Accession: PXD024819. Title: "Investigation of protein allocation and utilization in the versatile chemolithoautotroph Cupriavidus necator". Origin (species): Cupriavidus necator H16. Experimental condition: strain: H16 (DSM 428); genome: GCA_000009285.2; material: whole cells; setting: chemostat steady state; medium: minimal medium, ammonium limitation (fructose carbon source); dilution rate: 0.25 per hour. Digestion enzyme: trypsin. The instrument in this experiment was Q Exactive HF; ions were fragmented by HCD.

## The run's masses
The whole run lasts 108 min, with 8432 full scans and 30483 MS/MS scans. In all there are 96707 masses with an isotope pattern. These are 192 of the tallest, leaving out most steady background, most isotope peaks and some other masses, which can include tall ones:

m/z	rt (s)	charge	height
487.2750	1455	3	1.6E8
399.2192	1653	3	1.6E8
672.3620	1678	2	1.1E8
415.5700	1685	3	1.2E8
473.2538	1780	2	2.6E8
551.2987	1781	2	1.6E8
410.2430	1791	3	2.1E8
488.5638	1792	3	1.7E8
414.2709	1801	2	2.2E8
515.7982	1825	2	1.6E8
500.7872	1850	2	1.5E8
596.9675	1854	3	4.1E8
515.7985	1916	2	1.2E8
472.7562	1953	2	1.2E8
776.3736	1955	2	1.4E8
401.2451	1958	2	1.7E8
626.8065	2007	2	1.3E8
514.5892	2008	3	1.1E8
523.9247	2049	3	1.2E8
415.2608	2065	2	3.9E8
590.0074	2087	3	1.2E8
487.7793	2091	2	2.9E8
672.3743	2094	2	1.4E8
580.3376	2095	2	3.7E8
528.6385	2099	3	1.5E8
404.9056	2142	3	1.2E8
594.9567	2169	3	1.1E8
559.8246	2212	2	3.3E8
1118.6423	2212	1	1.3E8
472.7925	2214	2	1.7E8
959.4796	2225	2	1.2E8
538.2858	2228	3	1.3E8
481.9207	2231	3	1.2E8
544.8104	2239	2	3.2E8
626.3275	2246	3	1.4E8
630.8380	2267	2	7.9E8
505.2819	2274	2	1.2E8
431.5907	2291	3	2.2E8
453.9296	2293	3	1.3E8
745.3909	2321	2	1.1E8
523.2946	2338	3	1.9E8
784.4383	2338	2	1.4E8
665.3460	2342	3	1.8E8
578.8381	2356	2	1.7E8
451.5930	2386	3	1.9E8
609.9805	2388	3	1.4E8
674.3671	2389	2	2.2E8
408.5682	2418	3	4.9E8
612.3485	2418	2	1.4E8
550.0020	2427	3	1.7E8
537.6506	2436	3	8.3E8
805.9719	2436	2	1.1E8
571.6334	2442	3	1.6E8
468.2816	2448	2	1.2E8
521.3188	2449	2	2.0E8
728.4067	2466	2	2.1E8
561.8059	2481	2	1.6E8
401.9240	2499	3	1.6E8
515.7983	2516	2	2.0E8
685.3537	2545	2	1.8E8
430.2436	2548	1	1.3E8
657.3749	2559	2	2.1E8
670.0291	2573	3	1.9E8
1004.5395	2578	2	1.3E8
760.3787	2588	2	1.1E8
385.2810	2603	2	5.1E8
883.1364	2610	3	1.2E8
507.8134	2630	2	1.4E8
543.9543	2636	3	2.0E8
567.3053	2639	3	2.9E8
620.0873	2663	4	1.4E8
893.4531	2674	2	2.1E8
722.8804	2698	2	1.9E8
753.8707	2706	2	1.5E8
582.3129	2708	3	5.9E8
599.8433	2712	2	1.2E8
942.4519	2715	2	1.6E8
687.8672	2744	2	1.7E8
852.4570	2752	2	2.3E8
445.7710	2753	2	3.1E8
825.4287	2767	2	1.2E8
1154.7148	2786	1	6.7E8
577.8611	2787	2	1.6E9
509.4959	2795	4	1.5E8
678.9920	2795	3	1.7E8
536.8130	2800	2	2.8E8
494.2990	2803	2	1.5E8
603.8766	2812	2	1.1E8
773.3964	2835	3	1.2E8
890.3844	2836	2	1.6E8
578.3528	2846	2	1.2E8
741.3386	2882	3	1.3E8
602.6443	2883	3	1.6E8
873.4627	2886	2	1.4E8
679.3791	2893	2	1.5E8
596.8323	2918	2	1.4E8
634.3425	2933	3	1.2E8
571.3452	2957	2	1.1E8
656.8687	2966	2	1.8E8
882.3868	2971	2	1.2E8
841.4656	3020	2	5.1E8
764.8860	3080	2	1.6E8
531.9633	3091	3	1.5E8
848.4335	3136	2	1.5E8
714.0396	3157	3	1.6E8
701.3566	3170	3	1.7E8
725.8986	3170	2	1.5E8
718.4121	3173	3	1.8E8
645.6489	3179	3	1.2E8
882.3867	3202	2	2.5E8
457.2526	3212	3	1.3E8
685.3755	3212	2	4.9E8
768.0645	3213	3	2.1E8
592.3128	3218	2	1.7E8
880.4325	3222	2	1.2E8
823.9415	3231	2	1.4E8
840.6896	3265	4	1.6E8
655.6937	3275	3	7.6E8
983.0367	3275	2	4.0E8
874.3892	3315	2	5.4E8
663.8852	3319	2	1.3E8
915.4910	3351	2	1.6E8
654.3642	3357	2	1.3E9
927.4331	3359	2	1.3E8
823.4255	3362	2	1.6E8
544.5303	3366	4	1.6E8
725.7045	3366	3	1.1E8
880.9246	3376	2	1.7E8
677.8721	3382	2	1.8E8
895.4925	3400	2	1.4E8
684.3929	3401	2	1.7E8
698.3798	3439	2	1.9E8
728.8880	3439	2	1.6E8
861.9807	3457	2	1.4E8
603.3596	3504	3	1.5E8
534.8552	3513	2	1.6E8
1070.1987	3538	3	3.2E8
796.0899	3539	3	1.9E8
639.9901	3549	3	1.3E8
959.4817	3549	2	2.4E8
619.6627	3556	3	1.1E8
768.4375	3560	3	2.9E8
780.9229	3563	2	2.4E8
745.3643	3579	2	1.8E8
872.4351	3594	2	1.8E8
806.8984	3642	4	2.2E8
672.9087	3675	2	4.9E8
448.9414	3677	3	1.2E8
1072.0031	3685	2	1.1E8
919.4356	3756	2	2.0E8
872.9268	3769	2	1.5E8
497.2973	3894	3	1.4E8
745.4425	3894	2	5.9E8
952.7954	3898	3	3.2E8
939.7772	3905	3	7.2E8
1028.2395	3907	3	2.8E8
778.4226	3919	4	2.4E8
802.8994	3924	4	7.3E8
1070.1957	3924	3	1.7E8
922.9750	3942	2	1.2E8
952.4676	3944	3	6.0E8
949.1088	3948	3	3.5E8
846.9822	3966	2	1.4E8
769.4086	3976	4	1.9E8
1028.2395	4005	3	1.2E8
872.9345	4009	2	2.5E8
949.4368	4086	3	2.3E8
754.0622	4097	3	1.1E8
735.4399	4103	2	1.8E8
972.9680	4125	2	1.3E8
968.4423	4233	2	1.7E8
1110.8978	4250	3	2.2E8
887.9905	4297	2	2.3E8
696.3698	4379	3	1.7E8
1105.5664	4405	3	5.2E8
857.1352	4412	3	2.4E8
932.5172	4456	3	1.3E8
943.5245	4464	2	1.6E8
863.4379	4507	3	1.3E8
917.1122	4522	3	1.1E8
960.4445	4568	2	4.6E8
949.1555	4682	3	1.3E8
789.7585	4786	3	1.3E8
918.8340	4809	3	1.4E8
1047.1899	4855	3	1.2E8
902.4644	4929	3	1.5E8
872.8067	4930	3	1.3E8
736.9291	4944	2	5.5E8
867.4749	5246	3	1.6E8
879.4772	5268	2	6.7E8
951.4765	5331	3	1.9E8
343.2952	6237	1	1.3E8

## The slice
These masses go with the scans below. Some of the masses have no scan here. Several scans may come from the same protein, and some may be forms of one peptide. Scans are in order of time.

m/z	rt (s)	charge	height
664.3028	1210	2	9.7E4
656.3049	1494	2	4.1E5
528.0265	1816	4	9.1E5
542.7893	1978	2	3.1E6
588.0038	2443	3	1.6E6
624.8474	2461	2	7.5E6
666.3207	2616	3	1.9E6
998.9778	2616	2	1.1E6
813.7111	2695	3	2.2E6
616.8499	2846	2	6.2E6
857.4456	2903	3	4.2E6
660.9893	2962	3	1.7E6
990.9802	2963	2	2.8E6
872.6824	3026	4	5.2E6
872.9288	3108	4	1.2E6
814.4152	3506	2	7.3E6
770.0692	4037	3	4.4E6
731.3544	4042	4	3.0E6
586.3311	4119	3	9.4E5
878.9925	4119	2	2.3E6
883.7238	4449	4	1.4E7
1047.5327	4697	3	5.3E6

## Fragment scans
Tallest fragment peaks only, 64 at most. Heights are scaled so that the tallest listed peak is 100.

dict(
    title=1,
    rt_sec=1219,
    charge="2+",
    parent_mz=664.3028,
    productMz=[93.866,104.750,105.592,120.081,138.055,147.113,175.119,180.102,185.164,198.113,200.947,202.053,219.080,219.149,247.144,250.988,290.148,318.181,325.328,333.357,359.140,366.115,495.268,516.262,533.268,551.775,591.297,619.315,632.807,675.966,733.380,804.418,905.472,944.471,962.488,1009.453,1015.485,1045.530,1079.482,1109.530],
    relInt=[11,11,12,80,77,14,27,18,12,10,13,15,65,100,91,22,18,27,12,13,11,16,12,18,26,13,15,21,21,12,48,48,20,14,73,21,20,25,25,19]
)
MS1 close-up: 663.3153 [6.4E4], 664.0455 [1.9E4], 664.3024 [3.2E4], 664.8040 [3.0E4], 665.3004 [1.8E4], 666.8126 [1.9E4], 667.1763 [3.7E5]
Suggested sequence: AM[Oxidation]M[Oxidation]GTATVSGVDR (prob. 0.99)
Matched peaks:
* 175.119 = y1
* 290.148 = y2
* 533.268 = y5
* 733.380 = y7
* 804.418 = y8
* 905.472 = y9
* 962.488 = y10
* 1109.530 = y11
* 219.080 = b2
* 366.115 = b3
* 944.471 = y10-H2O
* 1045.530 = y11-CH4SO
* 359.140 = b4-CH4SO

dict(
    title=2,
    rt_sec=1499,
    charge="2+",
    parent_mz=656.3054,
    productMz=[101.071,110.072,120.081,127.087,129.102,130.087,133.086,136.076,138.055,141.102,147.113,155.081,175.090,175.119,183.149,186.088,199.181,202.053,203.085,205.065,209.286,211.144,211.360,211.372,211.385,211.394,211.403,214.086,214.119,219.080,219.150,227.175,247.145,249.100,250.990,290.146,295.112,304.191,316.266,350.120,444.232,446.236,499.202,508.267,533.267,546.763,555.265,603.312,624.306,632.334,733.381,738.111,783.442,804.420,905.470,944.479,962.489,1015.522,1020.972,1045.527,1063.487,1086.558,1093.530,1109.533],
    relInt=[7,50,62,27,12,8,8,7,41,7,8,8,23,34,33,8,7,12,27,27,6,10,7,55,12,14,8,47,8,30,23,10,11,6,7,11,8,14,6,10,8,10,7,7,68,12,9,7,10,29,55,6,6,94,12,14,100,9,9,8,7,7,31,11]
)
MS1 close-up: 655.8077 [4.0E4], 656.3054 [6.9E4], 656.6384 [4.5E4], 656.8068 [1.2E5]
Compared with scan 1, the neutral mass is about 15.99 Da lighter. The peaks in common include that scan's b2, y1, y2, y5, y7, y8, y9 and y10. Shifted by that mass: scan 1's b3 to 350.120, y11 to 1093.530.
Suggested sequence: AM[Oxidation]MGTATVSGVDR (prob. 0.80); or AMM[Oxidation]GTATVSGVDR (prob. 0.20)
Matched peaks for the leading candidate:
* 175.119 = y1
* 290.146 = y2
* 446.236 = y4
* 533.267 = y5
* 632.334 = y6
* 733.381 = y7
* 804.420 = y8
* 905.470 = y9
* 962.489 = y10
* 1093.530 = y11
* 219.080 = b2
* 350.120 = b3
* 444.232 = y9-H2O²⁺
* 944.479 = y10-H2O
* 155.081 = b2-CH4SO
* 624.306 = precursor-CH4SO²⁺

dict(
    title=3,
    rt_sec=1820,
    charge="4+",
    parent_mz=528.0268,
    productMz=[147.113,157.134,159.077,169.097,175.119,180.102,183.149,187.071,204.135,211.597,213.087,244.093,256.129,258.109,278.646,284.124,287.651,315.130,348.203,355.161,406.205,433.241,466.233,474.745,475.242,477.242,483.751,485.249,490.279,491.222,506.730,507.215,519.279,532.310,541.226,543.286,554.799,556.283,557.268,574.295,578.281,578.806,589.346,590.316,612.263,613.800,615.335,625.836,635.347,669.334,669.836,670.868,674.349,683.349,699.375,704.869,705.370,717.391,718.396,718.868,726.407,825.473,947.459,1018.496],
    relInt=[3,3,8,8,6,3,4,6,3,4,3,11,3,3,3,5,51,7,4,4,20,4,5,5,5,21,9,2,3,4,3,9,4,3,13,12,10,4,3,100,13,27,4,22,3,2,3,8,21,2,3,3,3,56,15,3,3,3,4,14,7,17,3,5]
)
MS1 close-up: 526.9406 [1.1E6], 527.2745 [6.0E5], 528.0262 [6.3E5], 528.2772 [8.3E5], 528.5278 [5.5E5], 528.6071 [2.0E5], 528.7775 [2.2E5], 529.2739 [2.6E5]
Suggested sequence: PLHAAVHVPDAAADAVPASSGR (prob. 0.99)
Matched peaks:
* 175.119 = y1
* 406.205 = y4
* 477.242 = y5
* 574.295 = y6
* 287.651 = y6²⁺
* 348.203 = b3
* 490.279 = b5
* 589.346 = b6
* 726.407 = b7
* 825.473 = b8
* 519.279 = b10²⁺
* 554.799 = b11²⁺
* 590.316 = b12²⁺
* 625.836 = b13²⁺
* 683.349 = b14²⁺
* 718.868 = b15²⁺
* 556.283 = y6-H2O
* 557.268 = y6-NH3
* 278.646 = y6-H2O²⁺
* 674.349 = b14-H2O²⁺
* 183.149 = a2
* 159.077 = internal AS
* 169.097 = internal PA
* 187.071 = internal DA
* 213.087 = internal PD
* 256.129 = internal PAS
* 258.109 = internal DAA
* 284.124 = internal PDA
* 355.161 = internal PDAA
* 541.226 = internal PDAAAD

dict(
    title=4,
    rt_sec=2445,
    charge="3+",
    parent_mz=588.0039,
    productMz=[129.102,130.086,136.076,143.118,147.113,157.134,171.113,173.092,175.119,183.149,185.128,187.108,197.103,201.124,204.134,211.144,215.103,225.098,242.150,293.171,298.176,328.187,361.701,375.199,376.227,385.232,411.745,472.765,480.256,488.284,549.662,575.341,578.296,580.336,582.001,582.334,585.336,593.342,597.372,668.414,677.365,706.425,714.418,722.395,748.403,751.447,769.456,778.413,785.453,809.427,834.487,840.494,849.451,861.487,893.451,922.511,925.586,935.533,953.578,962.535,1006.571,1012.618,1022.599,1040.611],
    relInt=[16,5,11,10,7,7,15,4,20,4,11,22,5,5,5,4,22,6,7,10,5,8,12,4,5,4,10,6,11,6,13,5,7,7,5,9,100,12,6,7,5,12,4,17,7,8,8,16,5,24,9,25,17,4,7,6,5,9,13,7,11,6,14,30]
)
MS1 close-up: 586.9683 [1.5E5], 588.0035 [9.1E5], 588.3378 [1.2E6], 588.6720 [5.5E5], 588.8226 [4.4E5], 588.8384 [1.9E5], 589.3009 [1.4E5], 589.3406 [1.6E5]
Suggested sequence: DRLVLATALSHPLAER (prob. 0.99)
Matched peaks:
* 175.119 = y1
* 375.199 = y3
* 488.284 = y4
* 585.336 = y5
* 293.171 = y5²⁺
* 722.395 = y6
* 361.701 = y6²⁺
* 809.427 = y7
* 922.511 = y8
* 549.662 = y15³⁺
* 597.372 = b5
* 668.414 = b6
* 769.456 = b7
* 385.232 = b7²⁺
* 840.494 = b8
* 953.578 = b9
* 1040.611 = b10
* 751.447 = b7-H2O
* 376.227 = b7-H2O²⁺
* 411.745 = b8-H2O²⁺
* 1022.599 = b10-H2O
* 925.586 = a9
* 1012.618 = a10
* 582.001 = precursor-H2O³⁺
* 582.334 = precursor-NH3³⁺
* 157.134 = internal LA-CO
* 173.092 = internal AT
* 183.149 = internal PL-CO
* 185.128 = internal LA
* 197.103 = internal SH-CO
* 201.124 = internal LS
* 211.144 = internal PL
* 225.098 = internal SH

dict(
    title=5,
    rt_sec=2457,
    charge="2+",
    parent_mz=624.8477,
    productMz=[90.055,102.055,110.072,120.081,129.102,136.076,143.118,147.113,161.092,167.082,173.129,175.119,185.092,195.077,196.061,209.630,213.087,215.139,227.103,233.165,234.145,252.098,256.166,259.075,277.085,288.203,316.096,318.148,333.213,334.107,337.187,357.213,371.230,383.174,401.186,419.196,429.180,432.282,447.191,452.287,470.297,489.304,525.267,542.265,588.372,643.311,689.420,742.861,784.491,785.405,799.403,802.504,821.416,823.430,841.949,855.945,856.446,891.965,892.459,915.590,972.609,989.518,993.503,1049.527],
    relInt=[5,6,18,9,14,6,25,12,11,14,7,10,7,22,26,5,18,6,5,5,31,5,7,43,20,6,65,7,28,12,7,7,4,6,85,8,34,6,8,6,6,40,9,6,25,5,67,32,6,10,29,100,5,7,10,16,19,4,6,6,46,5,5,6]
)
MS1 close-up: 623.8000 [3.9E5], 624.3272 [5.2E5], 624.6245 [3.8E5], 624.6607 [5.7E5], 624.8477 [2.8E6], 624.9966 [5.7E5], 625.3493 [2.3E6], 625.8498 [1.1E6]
Suggested sequence: EM[Oxidation]GILTVGVVSK (prob. 0.99)
Matched peaks:
* 147.113 = y1
* 234.145 = y2
* 333.213 = y3
* 432.282 = y4
* 489.304 = y5
* 588.372 = y6
* 689.420 = y7
* 802.504 = y8
* 915.590 = y9
* 972.609 = y10
* 277.085 = b2
* 334.107 = b3
* 447.191 = b4
* 129.102 = y1-H2O
* 784.491 = y8-H2O
* 213.087 = b2-CH4SO
* 259.075 = b2-H2O
* 316.096 = b3-H2O
* 429.180 = b4-H2O
* 542.265 = b5-H2O
* 643.311 = b6-H2O
* 799.403 = b8-H2O
* 102.055 = a1
* 419.196 = a4
* 215.139 = internal LT
* 256.166 = internal VGV
* 318.148 = internal M[Oxidation]GI
* 357.213 = internal TVGV
* 371.230 = internal LTVG

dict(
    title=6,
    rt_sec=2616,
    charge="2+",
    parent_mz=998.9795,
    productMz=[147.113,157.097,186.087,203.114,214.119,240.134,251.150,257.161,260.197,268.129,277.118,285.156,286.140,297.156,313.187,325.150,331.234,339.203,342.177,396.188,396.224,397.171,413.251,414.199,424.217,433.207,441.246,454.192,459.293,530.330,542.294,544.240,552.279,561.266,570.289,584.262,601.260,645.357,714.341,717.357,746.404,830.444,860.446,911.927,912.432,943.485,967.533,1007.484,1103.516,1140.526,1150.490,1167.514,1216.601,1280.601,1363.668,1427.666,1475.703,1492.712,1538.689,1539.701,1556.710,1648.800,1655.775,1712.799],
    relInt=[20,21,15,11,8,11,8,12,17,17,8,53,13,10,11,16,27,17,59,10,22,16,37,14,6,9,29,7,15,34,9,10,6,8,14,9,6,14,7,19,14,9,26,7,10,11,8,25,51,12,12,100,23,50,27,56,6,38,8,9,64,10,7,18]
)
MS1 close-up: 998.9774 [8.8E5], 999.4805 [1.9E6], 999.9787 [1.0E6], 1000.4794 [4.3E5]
Suggested sequence: GVQGVEFIC[Carbamidomethyl]M[Oxidation]NTDAQALK (prob. 0.99)
Matched peaks:
* 147.113 = y1
* 260.197 = y2
* 331.234 = y3
* 459.293 = y4
* 530.330 = y5
* 645.357 = y6
* 746.404 = y7
* 860.446 = y8
* 1007.484 = y9
* 1167.514 = y10
* 584.262 = y10²⁺
* 1280.601 = y11
* 1427.666 = y12
* 714.341 = y12²⁺
* 1556.710 = y13
* 1655.775 = y14
* 1712.799 = y15
* 157.097 = b2
* 285.156 = b3
* 342.177 = b4
* 441.246 = b5
* 570.289 = b6
* 717.357 = b7
* 830.444 = b8
* 943.485 = y9-CH4SO
* 1103.516 = y10-CH4SO
* 1150.490 = y10-NH3
* 1216.601 = y11-CH4SO
* 1363.668 = y12-CH4SO
* 1492.712 = y13-CH4SO
* 1648.800 = y15-CH4SO
* 911.927 = y16-H2O²⁺
* 268.129 = b3-NH3
* 325.150 = b4-NH3
* 424.217 = b5-NH3
* 552.279 = b6-H2O
* 257.161 = a3
* 413.251 = a5
* 542.294 = a6
* 186.087 = internal QG
* 277.118 = internal EF
* 286.140 = internal GVE
* 313.187 = internal QAL
* 414.199 = internal QGVE
* 433.207 = internal GVEF
* 912.432 = y16-H2O²⁺ iso1

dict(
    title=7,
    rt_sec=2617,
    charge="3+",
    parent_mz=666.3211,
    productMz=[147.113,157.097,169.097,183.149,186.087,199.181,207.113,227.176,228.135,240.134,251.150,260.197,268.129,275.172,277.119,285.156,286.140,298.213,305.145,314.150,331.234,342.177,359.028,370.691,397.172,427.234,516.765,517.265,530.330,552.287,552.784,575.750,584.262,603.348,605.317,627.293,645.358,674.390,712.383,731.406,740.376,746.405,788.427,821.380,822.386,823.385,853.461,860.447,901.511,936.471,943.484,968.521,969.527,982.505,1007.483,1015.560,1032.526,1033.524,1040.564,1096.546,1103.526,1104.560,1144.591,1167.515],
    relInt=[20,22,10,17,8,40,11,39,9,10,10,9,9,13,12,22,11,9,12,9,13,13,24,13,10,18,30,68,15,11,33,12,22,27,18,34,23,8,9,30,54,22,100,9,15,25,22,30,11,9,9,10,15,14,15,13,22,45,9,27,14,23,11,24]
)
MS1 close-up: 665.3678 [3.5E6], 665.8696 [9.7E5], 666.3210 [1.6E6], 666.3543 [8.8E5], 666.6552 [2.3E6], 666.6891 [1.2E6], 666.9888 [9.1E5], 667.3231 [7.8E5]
The same neutral mass as scan 6, at another charge and at about the same time. Recurring here: that scan's y3, y5, y6, y7, y8, y9, y10 and y10²⁺.
Suggested sequence: GVQGVEFIC[Carbamidomethyl]M[Oxidation]NTDAQALK (prob. 0.99)
Matched peaks:
* 147.113 = y1
* 260.197 = y2
* 331.234 = y3
* 530.330 = y5
* 645.358 = y6
* 746.405 = y7
* 860.447 = y8
* 1007.483 = y9
* 1167.515 = y10
* 584.262 = y10²⁺
* 157.097 = b2
* 285.156 = b3
* 342.177 = b4
* 943.484 = y9-CH4SO
* 575.750 = y10-NH3²⁺
* 268.129 = b3-NH3
* 286.140 = internal GVE
Looks chimeric with: HLGATM[Oxidation]IIENLGGAGGTIGAK, 3+, precursor 666.35. Ions: b2 251.150, y3 275.172, y7 603.348, b6 627.293, y9 731.406, b7 740.376, y10 788.427, b8 853.461, y11 901.511, b9 982.505, y12 1015.560, b10 1096.546, y13 1144.591

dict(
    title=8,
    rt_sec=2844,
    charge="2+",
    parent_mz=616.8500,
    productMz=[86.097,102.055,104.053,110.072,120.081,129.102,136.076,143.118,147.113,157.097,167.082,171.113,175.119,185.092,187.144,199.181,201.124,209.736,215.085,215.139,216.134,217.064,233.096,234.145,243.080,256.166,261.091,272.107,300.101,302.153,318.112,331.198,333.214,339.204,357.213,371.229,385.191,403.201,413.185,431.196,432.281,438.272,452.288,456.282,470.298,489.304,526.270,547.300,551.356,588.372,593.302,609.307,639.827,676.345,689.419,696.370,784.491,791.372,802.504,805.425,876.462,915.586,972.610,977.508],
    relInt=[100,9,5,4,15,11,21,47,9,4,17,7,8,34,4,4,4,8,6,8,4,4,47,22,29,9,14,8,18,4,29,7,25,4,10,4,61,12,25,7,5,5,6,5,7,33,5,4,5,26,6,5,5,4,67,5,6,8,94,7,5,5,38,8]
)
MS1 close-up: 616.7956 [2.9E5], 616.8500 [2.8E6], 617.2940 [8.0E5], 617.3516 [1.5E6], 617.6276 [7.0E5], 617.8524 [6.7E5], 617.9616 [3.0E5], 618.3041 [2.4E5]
Relative to scan 5, the neutral mass is about 16.00 Da lighter. Shared peaks include that scan's y3, y4, y5, y6, y7, y8, y9 and y10. Moved by the same mass: that scan's b2 to 261.091, b3 to 318.112, b4 to 431.196.
Suggested sequence: EMGILTVGVVSK (prob. 0.99)
Matched peaks:
* 147.113 = y1
* 234.145 = y2
* 333.214 = y3
* 432.281 = y4
* 489.304 = y5
* 588.372 = y6
* 689.419 = y7
* 802.504 = y8
* 915.586 = y9
* 972.610 = y10
* 261.091 = b2
* 318.112 = b3
* 431.196 = b4
* 129.102 = y1-H2O
* 216.134 = y2-H2O
* 784.491 = y8-H2O
* 243.080 = b2-H2O
* 300.101 = b3-H2O
* 413.185 = b4-H2O
* 526.270 = b5-H2O
* 102.055 = a1
* 233.096 = a2
* 403.201 = a4
* 143.118 = internal GI-CO
* 157.097 = internal VG
* 171.113 = internal GI
* 187.144 = internal LT-CO
* 201.124 = internal TV
* 215.139 = internal LT
* 256.166 = internal VGV
* 302.153 = internal MGI
* 357.213 = internal TVGV
* 371.229 = internal LTVG
* 86.097 = L/I immonium
* 104.053 = M immonium

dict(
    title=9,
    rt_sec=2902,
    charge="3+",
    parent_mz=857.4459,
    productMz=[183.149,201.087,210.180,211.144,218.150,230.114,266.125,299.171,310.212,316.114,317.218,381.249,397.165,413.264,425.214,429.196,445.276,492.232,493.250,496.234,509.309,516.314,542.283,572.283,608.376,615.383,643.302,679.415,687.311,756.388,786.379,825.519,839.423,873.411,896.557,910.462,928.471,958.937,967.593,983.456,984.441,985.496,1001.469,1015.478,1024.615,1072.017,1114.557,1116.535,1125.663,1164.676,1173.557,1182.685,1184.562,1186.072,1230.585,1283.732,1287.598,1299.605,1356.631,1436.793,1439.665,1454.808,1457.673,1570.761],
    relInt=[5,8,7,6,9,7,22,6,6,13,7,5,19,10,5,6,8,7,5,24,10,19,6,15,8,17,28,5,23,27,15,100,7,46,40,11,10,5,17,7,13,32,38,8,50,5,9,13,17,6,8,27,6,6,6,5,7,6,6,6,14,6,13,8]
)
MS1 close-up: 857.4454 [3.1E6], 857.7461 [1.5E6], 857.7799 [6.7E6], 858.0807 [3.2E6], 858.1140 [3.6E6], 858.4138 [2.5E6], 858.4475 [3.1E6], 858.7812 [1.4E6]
Suggested sequence: GAHMVFITAGMGGGTGTGAAPIVAQVAK (prob. 0.99)
Matched peaks:
* 218.150 = y2
* 317.218 = y3
* 445.276 = y4
* 516.314 = y5
* 615.383 = y6
* 825.519 = y8
* 413.264 = y8²⁺
* 896.557 = y9
* 967.593 = y10
* 1024.615 = y11
* 1125.663 = y12
* 1182.685 = y13
* 1283.732 = y14
* 1454.808 = y17
* 266.125 = b3
* 397.165 = b4
* 496.234 = b5
* 643.302 = b6
* 756.388 = b7
* 928.471 = b9
* 985.496 = b10
* 493.250 = b10²⁺
* 1116.535 = b11
* 1173.557 = b12
* 1230.585 = b13
* 1287.598 = b14
* 873.411 = b20²⁺
* 1164.676 = y13-H2O
* 1436.793 = y17-H2O
* 839.423 = b8-H2O
* 910.462 = b9-H2O
* 183.149 = internal PI-CO
* 211.144 = internal PI
* 230.114 = internal TAG
* 299.171 = internal VAQ
* 310.212 = internal PIV
* 381.249 = internal APIV
* 509.309 = internal PIVAQ
* 608.376 = internal PIVAQV

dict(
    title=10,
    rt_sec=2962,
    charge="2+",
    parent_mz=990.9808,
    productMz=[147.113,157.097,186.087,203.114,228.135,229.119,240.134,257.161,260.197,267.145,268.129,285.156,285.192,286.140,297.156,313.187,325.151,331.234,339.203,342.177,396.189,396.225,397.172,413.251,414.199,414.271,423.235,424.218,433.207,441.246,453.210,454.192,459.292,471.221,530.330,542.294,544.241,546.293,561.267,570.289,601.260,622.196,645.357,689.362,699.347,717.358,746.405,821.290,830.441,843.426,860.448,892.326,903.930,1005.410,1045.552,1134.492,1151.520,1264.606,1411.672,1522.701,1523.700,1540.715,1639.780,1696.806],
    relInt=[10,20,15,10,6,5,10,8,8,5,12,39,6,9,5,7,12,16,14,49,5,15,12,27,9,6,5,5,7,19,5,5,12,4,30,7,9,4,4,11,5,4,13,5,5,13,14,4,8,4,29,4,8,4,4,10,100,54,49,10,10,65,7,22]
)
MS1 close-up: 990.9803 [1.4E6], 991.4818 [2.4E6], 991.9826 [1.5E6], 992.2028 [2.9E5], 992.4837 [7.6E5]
Against scan 7, the neutral mass is about 15.99 Da lighter. The peaks in common include scan 7's b4, y1, y2, y3, y5, y6, y7 and y8. Shifted by that mass: that scan's y10 to 1151.520.
Suggested sequence: GVQGVEFIC[Carbamidomethyl]MNTDAQALK (prob. 0.99)
Matched peaks:
* 147.113 = y1
* 260.197 = y2
* 331.234 = y3
* 459.292 = y4
* 530.330 = y5
* 645.357 = y6
* 746.405 = y7
* 860.448 = y8
* 1151.520 = y10
* 1264.606 = y11
* 1411.672 = y12
* 1540.715 = y13
* 1639.780 = y14
* 1696.806 = y15
* 157.097 = b2
* 285.156 = b3
* 342.177 = b4
* 441.246 = b5
* 570.289 = b6
* 717.358 = b7
* 830.441 = b8
* 843.426 = y8-NH3
* 1134.492 = y10-NH3
* 1522.701 = y13-H2O
* 1523.700 = y13-NH3
* 903.930 = y16-H2O²⁺
* 267.145 = b3-H2O
* 268.129 = b3-NH3
* 325.151 = b4-NH3
* 423.235 = b5-H2O
* 424.218 = b5-NH3
* 699.347 = b7-H2O
* 257.161 = a3
* 413.251 = a5
* 542.294 = a6
* 689.362 = a7
* 186.087 = internal QG
* 228.135 = internal VQ
* 229.119 = internal VE
* 286.140 = internal GVE
* 313.187 = internal QAL
* 414.199 = internal QGVE
* 433.207 = internal GVEF

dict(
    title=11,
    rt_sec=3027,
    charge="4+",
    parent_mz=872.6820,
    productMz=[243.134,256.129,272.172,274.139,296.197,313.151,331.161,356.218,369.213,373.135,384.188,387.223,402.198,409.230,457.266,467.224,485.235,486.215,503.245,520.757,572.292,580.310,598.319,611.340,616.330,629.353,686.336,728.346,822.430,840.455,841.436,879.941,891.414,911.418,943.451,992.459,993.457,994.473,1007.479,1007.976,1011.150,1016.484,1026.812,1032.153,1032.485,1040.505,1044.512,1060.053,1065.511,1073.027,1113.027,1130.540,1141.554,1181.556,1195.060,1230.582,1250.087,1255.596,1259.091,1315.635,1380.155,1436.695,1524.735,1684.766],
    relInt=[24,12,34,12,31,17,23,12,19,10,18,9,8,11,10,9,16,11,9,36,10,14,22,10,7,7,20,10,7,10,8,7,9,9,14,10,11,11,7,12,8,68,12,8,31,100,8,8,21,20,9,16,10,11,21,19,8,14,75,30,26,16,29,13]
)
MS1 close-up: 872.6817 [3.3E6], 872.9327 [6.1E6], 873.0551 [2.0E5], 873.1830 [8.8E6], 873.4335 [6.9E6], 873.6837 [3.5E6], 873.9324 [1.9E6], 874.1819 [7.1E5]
Suggested sequence: TQTATIIEIGAEDIPLHC[Carbamidomethyl]PTANTPAWNYHPR (prob. 0.99)
Matched peaks:
* 272.172 = y2
* 409.230 = y3
* 572.292 = y4
* 686.336 = y5
* 943.451 = y7
* 1040.505 = y8
* 520.757 = y8²⁺
* 1141.554 = y9
* 1255.596 = y10
* 1524.735 = y13
* 1684.766 = y14
* 911.418 = y15²⁺
* 1016.484 = y17²⁺
* 1073.027 = y18²⁺
* 1130.540 = y19²⁺
* 1195.060 = y20²⁺
* 1230.582 = y21²⁺
* 1259.091 = y22²⁺
* 1315.635 = y23²⁺
* 1380.155 = y24²⁺
* 1436.695 = y25²⁺
* 331.161 = b3
* 402.198 = b4
* 503.245 = b5
* 616.330 = b6
* 1007.479 = y17-H2O²⁺
* 1007.976 = y17-NH3²⁺
* 1250.087 = y22-H2O²⁺
* 313.151 = b3-H2O
* 384.188 = b4-H2O
* 485.235 = b5-H2O
* 486.215 = b5-NH3
* 598.319 = b6-H2O
* 841.436 = b8-NH3
* 243.134 = internal IE
* 256.129 = internal TAT-H2O
* 274.139 = internal TAT
* 356.218 = internal IIE
* 373.135 = internal GAED
* 387.223 = internal TATI
* 457.266 = internal TIIE

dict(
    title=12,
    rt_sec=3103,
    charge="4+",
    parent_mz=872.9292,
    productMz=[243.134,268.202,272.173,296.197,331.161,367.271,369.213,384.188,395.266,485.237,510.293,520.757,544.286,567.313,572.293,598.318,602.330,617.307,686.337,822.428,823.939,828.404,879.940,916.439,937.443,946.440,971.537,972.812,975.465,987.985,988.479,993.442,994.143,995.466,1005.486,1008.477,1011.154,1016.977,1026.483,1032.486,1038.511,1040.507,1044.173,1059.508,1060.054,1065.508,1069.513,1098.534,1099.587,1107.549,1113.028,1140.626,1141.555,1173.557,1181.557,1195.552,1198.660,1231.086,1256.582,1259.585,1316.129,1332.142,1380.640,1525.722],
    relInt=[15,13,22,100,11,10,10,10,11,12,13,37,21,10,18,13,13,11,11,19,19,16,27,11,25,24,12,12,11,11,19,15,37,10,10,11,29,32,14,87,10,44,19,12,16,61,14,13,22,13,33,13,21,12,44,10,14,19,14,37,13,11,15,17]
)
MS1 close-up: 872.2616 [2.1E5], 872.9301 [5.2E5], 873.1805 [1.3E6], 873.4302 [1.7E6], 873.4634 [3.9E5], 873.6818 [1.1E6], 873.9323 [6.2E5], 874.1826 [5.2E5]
Against scan 11, the neutral mass is about 0.99 Da heavier. Recurring here: scan 11's b3, y2, y4, y5, y8, y8²⁺ and y9. Moved by the same mass, divided by the ion's charge: that scan's y10 to 1256.582, y13 to 1525.722, y17²⁺ to 1016.977, y20²⁺ to 1195.552, y22²⁺ to 1259.585.
Suggested sequence: TQTATIIEIGAEDIPLHC[Carbamidomethyl]PTAN[Deamidated]TPAWNYHPR (prob. 0.90)
Matched peaks:
* 272.173 = y2
* 572.293 = y4
* 686.337 = y5
* 1040.507 = y8
* 520.757 = y8²⁺
* 1141.555 = y9
* 1256.582 = y10
* 1525.722 = y13
* 1016.977 = y17²⁺
* 1195.552 = y20²⁺
* 1259.585 = y22²⁺
* 1316.129 = y23²⁺
* 1380.640 = y24²⁺
* 331.161 = b3
* 971.537 = b9
* 384.188 = b4-H2O
* 485.237 = b5-H2O
* 598.318 = b6-H2O

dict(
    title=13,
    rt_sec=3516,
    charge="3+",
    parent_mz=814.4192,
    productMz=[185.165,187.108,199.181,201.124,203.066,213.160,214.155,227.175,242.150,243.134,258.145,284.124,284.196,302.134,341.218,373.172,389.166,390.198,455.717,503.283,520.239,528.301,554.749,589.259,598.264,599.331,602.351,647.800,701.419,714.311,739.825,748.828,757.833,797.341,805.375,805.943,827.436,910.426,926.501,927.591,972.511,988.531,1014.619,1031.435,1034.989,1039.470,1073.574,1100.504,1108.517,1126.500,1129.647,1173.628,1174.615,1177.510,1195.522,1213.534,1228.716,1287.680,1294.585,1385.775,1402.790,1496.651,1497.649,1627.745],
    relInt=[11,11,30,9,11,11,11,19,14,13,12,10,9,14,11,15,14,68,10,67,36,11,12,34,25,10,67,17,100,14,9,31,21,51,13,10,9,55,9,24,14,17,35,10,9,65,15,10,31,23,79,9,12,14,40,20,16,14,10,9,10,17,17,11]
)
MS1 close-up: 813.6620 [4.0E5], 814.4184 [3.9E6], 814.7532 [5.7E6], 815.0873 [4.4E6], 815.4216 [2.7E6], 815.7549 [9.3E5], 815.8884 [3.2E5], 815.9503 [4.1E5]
Suggested sequence: VAEHGSSELESSVDSLIVVLNEK (prob. 0.99)
Matched peaks:
* 390.198 = y3
* 503.283 = y4
* 602.351 = y5
* 701.419 = y6
* 927.591 = y8
* 1014.619 = y9
* 1129.647 = y10
* 1228.716 = y11
* 1402.790 = y13
* 797.341 = b8
* 910.426 = b9
* 455.717 = b9²⁺
* 1039.470 = b10
* 520.239 = b10²⁺
* 1126.500 = b11
* 1213.534 = b12
* 714.311 = b14²⁺
* 757.833 = b15²⁺
* 1627.745 = b16
* 258.145 = y2-H2O
* 373.172 = y3-NH3
* 554.749 = b11-H2O²⁺
* 1195.522 = b12-H2O
* 598.264 = b12-H2O²⁺
* 1294.585 = b13-H2O
* 647.800 = b13-H2O²⁺
* 1496.651 = b15-H2O
* 748.828 = b15-H2O²⁺
* 805.375 = b16-H2O²⁺
* 185.165 = internal IV-CO
* 187.108 = internal SV
* 199.181 = internal LI-CO
* 201.124 = internal SL
* 203.066 = internal DS
* 213.160 = internal IV
* 227.175 = internal LI
* 243.134 = internal EL
* 284.124 = internal SVD-H2O
* 302.134 = internal SVD
* 389.166 = internal SSVD
* 1497.649 = b15-H2O iso1

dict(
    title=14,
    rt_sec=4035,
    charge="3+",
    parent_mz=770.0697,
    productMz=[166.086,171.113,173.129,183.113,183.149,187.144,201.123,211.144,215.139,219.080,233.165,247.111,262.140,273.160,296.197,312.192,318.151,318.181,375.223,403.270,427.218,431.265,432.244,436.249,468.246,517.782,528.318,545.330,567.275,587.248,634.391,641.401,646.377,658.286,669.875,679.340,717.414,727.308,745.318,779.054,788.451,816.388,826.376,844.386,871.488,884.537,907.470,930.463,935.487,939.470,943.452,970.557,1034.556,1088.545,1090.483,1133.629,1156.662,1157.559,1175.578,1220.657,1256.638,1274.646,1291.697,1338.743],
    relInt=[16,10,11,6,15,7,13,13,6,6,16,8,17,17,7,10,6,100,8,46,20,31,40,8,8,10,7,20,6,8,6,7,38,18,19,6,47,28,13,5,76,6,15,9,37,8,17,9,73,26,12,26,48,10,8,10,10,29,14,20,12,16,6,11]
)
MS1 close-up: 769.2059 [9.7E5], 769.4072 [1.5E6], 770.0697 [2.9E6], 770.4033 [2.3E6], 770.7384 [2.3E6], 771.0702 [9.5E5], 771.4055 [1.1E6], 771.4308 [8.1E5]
Suggested sequence: IGFIPLTDC[Carbamidomethyl]ASVVM[Oxidation]AATLGLDK (prob. 0.99)
Matched peaks:
* 262.140 = y2
* 375.223 = y3
* 432.244 = y4
* 545.330 = y5
* 646.377 = y6
* 717.414 = y7
* 788.451 = y8
* 935.487 = y9
* 468.246 = y9²⁺
* 1034.556 = y10
* 517.782 = y10²⁺
* 1133.629 = y11
* 1220.657 = y12
* 1291.697 = y13
* 939.470 = y18²⁺
* 171.113 = b2
* 318.181 = b3
* 431.265 = b4
* 528.318 = b5
* 641.401 = b6
* 1088.545 = b10
* 1175.578 = b11
* 1274.646 = b12
* 871.488 = y9-CH4SO
* 436.249 = y9-CH4SO²⁺
* 970.557 = y10-CH4SO
* 1156.662 = y12-CH4SO
* 907.470 = y18-CH4SO²⁺
* 930.463 = y18-H2O²⁺
* 1157.559 = b11-H2O
* 1256.638 = b12-H2O
* 403.270 = a4
* 183.149 = internal IP-CO
* 187.144 = internal LT-CO
* 211.144 = internal IP
* 215.139 = internal LT
* 219.080 = internal M[Oxidation]A
* 247.111 = internal VM[Oxidation]
* 312.192 = internal PLT
* 318.151 = internal VM[Oxidation]A
* 427.218 = internal PLTD
* 587.248 = internal PLTDC[Carbamidomethyl]
* 658.286 = internal PLTDC[Carbamidomethyl]A

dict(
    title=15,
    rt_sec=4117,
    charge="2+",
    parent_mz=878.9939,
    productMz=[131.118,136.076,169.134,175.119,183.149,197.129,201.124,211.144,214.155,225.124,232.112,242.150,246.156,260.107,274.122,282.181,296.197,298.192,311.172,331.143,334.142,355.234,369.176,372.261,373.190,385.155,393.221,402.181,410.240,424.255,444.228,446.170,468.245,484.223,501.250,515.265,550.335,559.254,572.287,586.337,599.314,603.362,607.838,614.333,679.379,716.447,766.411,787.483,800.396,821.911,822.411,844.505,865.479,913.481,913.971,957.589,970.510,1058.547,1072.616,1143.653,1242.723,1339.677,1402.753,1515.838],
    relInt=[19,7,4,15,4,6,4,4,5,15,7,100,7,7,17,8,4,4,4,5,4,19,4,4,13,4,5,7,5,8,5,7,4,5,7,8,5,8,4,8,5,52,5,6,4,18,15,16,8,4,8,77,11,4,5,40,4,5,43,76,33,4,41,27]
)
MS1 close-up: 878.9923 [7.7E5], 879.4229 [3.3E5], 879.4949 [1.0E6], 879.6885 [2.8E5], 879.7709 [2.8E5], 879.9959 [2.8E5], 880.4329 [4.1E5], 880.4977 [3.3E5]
Suggested sequence: LQIC[Carbamidomethyl]VADLGALPLFAR (prob. 0.99)
Matched peaks:
* 175.119 = y1
* 246.156 = y2
* 393.221 = y3
* 603.362 = y5
* 716.447 = y6
* 787.483 = y7
* 844.505 = y8
* 957.589 = y9
* 1072.616 = y10
* 1143.653 = y11
* 1242.723 = y12
* 1402.753 = y13
* 1515.838 = y14
* 242.150 = b2
* 355.234 = b3
* 515.265 = b4
* 614.333 = b5
* 800.396 = b7
* 913.481 = b8
* 970.510 = b9
* 586.337 = y5-NH3
* 225.124 = b2-NH3
* 214.155 = a2
* 183.149 = internal LP-CO
* 211.144 = internal LP
* 232.112 = internal C[Carbamidomethyl]V-CO
* 260.107 = internal C[Carbamidomethyl]V
* 274.122 = internal IC[Carbamidomethyl]
* 282.181 = internal ALP
* 331.143 = internal C[Carbamidomethyl]VA
* 373.190 = internal IC[Carbamidomethyl]V
* 402.181 = internal QIC[Carbamidomethyl]
* 444.228 = internal IC[Carbamidomethyl]VA
* 446.170 = internal C[Carbamidomethyl]VAD
* 501.250 = internal QIC[Carbamidomethyl]V

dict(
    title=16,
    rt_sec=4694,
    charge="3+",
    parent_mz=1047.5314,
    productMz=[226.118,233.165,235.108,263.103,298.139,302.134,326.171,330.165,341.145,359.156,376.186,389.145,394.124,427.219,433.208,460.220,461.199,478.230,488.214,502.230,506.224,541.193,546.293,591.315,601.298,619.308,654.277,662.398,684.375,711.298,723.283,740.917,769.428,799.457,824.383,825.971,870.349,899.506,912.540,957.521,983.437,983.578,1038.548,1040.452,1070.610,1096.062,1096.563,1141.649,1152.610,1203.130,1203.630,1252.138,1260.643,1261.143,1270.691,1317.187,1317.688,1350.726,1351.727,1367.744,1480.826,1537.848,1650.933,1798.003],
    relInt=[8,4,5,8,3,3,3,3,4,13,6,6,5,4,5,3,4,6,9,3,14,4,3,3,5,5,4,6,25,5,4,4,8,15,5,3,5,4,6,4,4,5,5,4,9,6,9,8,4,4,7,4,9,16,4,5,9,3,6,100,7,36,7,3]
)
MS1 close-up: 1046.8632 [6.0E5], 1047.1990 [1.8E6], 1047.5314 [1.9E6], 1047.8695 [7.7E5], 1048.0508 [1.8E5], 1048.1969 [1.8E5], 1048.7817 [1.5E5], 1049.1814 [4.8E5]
Suggested sequence: GSVDFIDTLDYDFIGLPEASAIHNFLLR at M+2 (prob. 0.99)
Matched peaks:
* 662.398 = y5
* 799.457 = y6
* 912.540 = y7
* 983.578 = y8
* 1070.610 = y9
* 1141.649 = y10
* 1270.691 = y11
* 1367.744 = y12
* 684.375 = y12²⁺
* 1480.826 = y13
* 740.917 = y13²⁺
* 1537.848 = y14
* 769.428 = y14²⁺
* 1650.933 = y15
* 825.971 = y15²⁺
* 1798.003 = y16
* 899.506 = y16²⁺
* 1038.548 = y18²⁺
* 1096.062 = y19²⁺
* 1152.610 = y20²⁺
* 1203.130 = y21²⁺
* 1260.643 = y22²⁺
* 1317.187 = y23²⁺
* 359.156 = b4
* 506.224 = b5
* 619.308 = b6
* 1350.726 = y12-NH3
* 1252.138 = y22-NH3²⁺
* 226.118 = b3-H2O
* 341.145 = b4-H2O
* 488.214 = b5-H2O
* 601.298 = b6-H2O
* 478.230 = a5
* 591.315 = a6
* 235.108 = internal DF-CO
* 263.103 = internal DF
* 298.139 = internal PEA
* 302.134 = internal SVD
* 330.165 = internal IDT
* 376.186 = internal DFI
* 394.124 = internal DYD
* 433.208 = internal DFIG
* 541.193 = internal DYDF
* 1096.563 = y19²⁺ iso1
* 1203.630 = y21²⁺ iso1
* 1261.143 = y22²⁺ iso1
* 1317.688 = y23²⁺ iso1
* 1351.727 = y12-NH3 iso1

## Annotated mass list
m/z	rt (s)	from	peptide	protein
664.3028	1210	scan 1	AM[Oxidation]M[Oxidation]GTATVSGVDR	ftsZ
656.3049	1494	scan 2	AM[Oxidation]MGTATVSGVDR (site uncertain)	ftsZ
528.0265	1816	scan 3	PLHAAVHVPDAAADAVPASSGR	ABC-type transporter, periplasmic component: NitT family (Q0KER1)
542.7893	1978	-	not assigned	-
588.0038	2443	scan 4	DRLVLATALSHPLAER	LysR family transcriptional regulator (Q0K1G1)
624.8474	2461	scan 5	EM[Oxidation]GILTVGVVSK	ftsZ
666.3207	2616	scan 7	GVQGVEFIC[Carbamidomethyl]M[Oxidation]NTDAQALK	ftsZ
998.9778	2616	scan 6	GVQGVEFIC[Carbamidomethyl]M[Oxidation]NTDAQALK	ftsZ
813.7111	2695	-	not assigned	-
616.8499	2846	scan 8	EMGILTVGVVSK	ftsZ
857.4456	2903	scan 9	GAHMVFITAGMGGGTGTGAAPIVAQVAK	ftsZ
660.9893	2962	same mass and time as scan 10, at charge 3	GVQGVEFIC[Carbamidomethyl]MNTDAQALK	ftsZ
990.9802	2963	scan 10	GVQGVEFIC[Carbamidomethyl]MNTDAQALK	ftsZ
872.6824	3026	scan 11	TQTATIIEIGAEDIPLHC[Carbamidomethyl]PTANTPAWNYHPR	Zinc-finger domain-containing protein (Q0KE62)
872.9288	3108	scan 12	TQTATIIEIGAEDIPLHC[Carbamidomethyl]PTAN[Deamidated]TPAWNYHPR	Zinc-finger domain-containing protein (Q0KE62)
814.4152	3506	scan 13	VAEHGSSELESSVDSLIVVLNEK	ftsZ
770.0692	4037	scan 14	IGFIPLTDC[Carbamidomethyl]ASVVM[Oxidation]AATLGLDK	ABC-type transporter, periplasmic component: NitT family (Q0KER1)
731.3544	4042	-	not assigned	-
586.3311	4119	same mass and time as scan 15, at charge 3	LQIC[Carbamidomethyl]VADLGALPLFAR	LysR family transcriptional regulator (Q0K1G1)
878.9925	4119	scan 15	LQIC[Carbamidomethyl]VADLGALPLFAR	LysR family transcriptional regulator (Q0K1G1)
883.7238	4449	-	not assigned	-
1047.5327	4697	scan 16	GSVDFIDTLDYDFIGLPEASAIHNFLLR at M+2	LysR family transcriptional regulator (Q0K1G1)

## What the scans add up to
- Scans 1, 2, 5, 6, 7, 8, 9, 10 and 13: 5 peptides of Cell division protein FtsZ (ftsZ, Q0K6M9). These scans cover residues 36-53, 94-133, 145-167 and 223-235 of its 397 residues.
- Scans 3 and 14: 2 peptides of ABC-type transporter, periplasmic component: NitT family (H16_A0359, Q0KER1). These scans cover residues 10-31 and 70-91 of its 436 residues.
- Scans 4, 15 and 16: 3 peptides of LysR family transcriptional regulator (H16_B1374, Q0K1G1). These scans cover residues 165-208 and 270-285 of its 300 residues.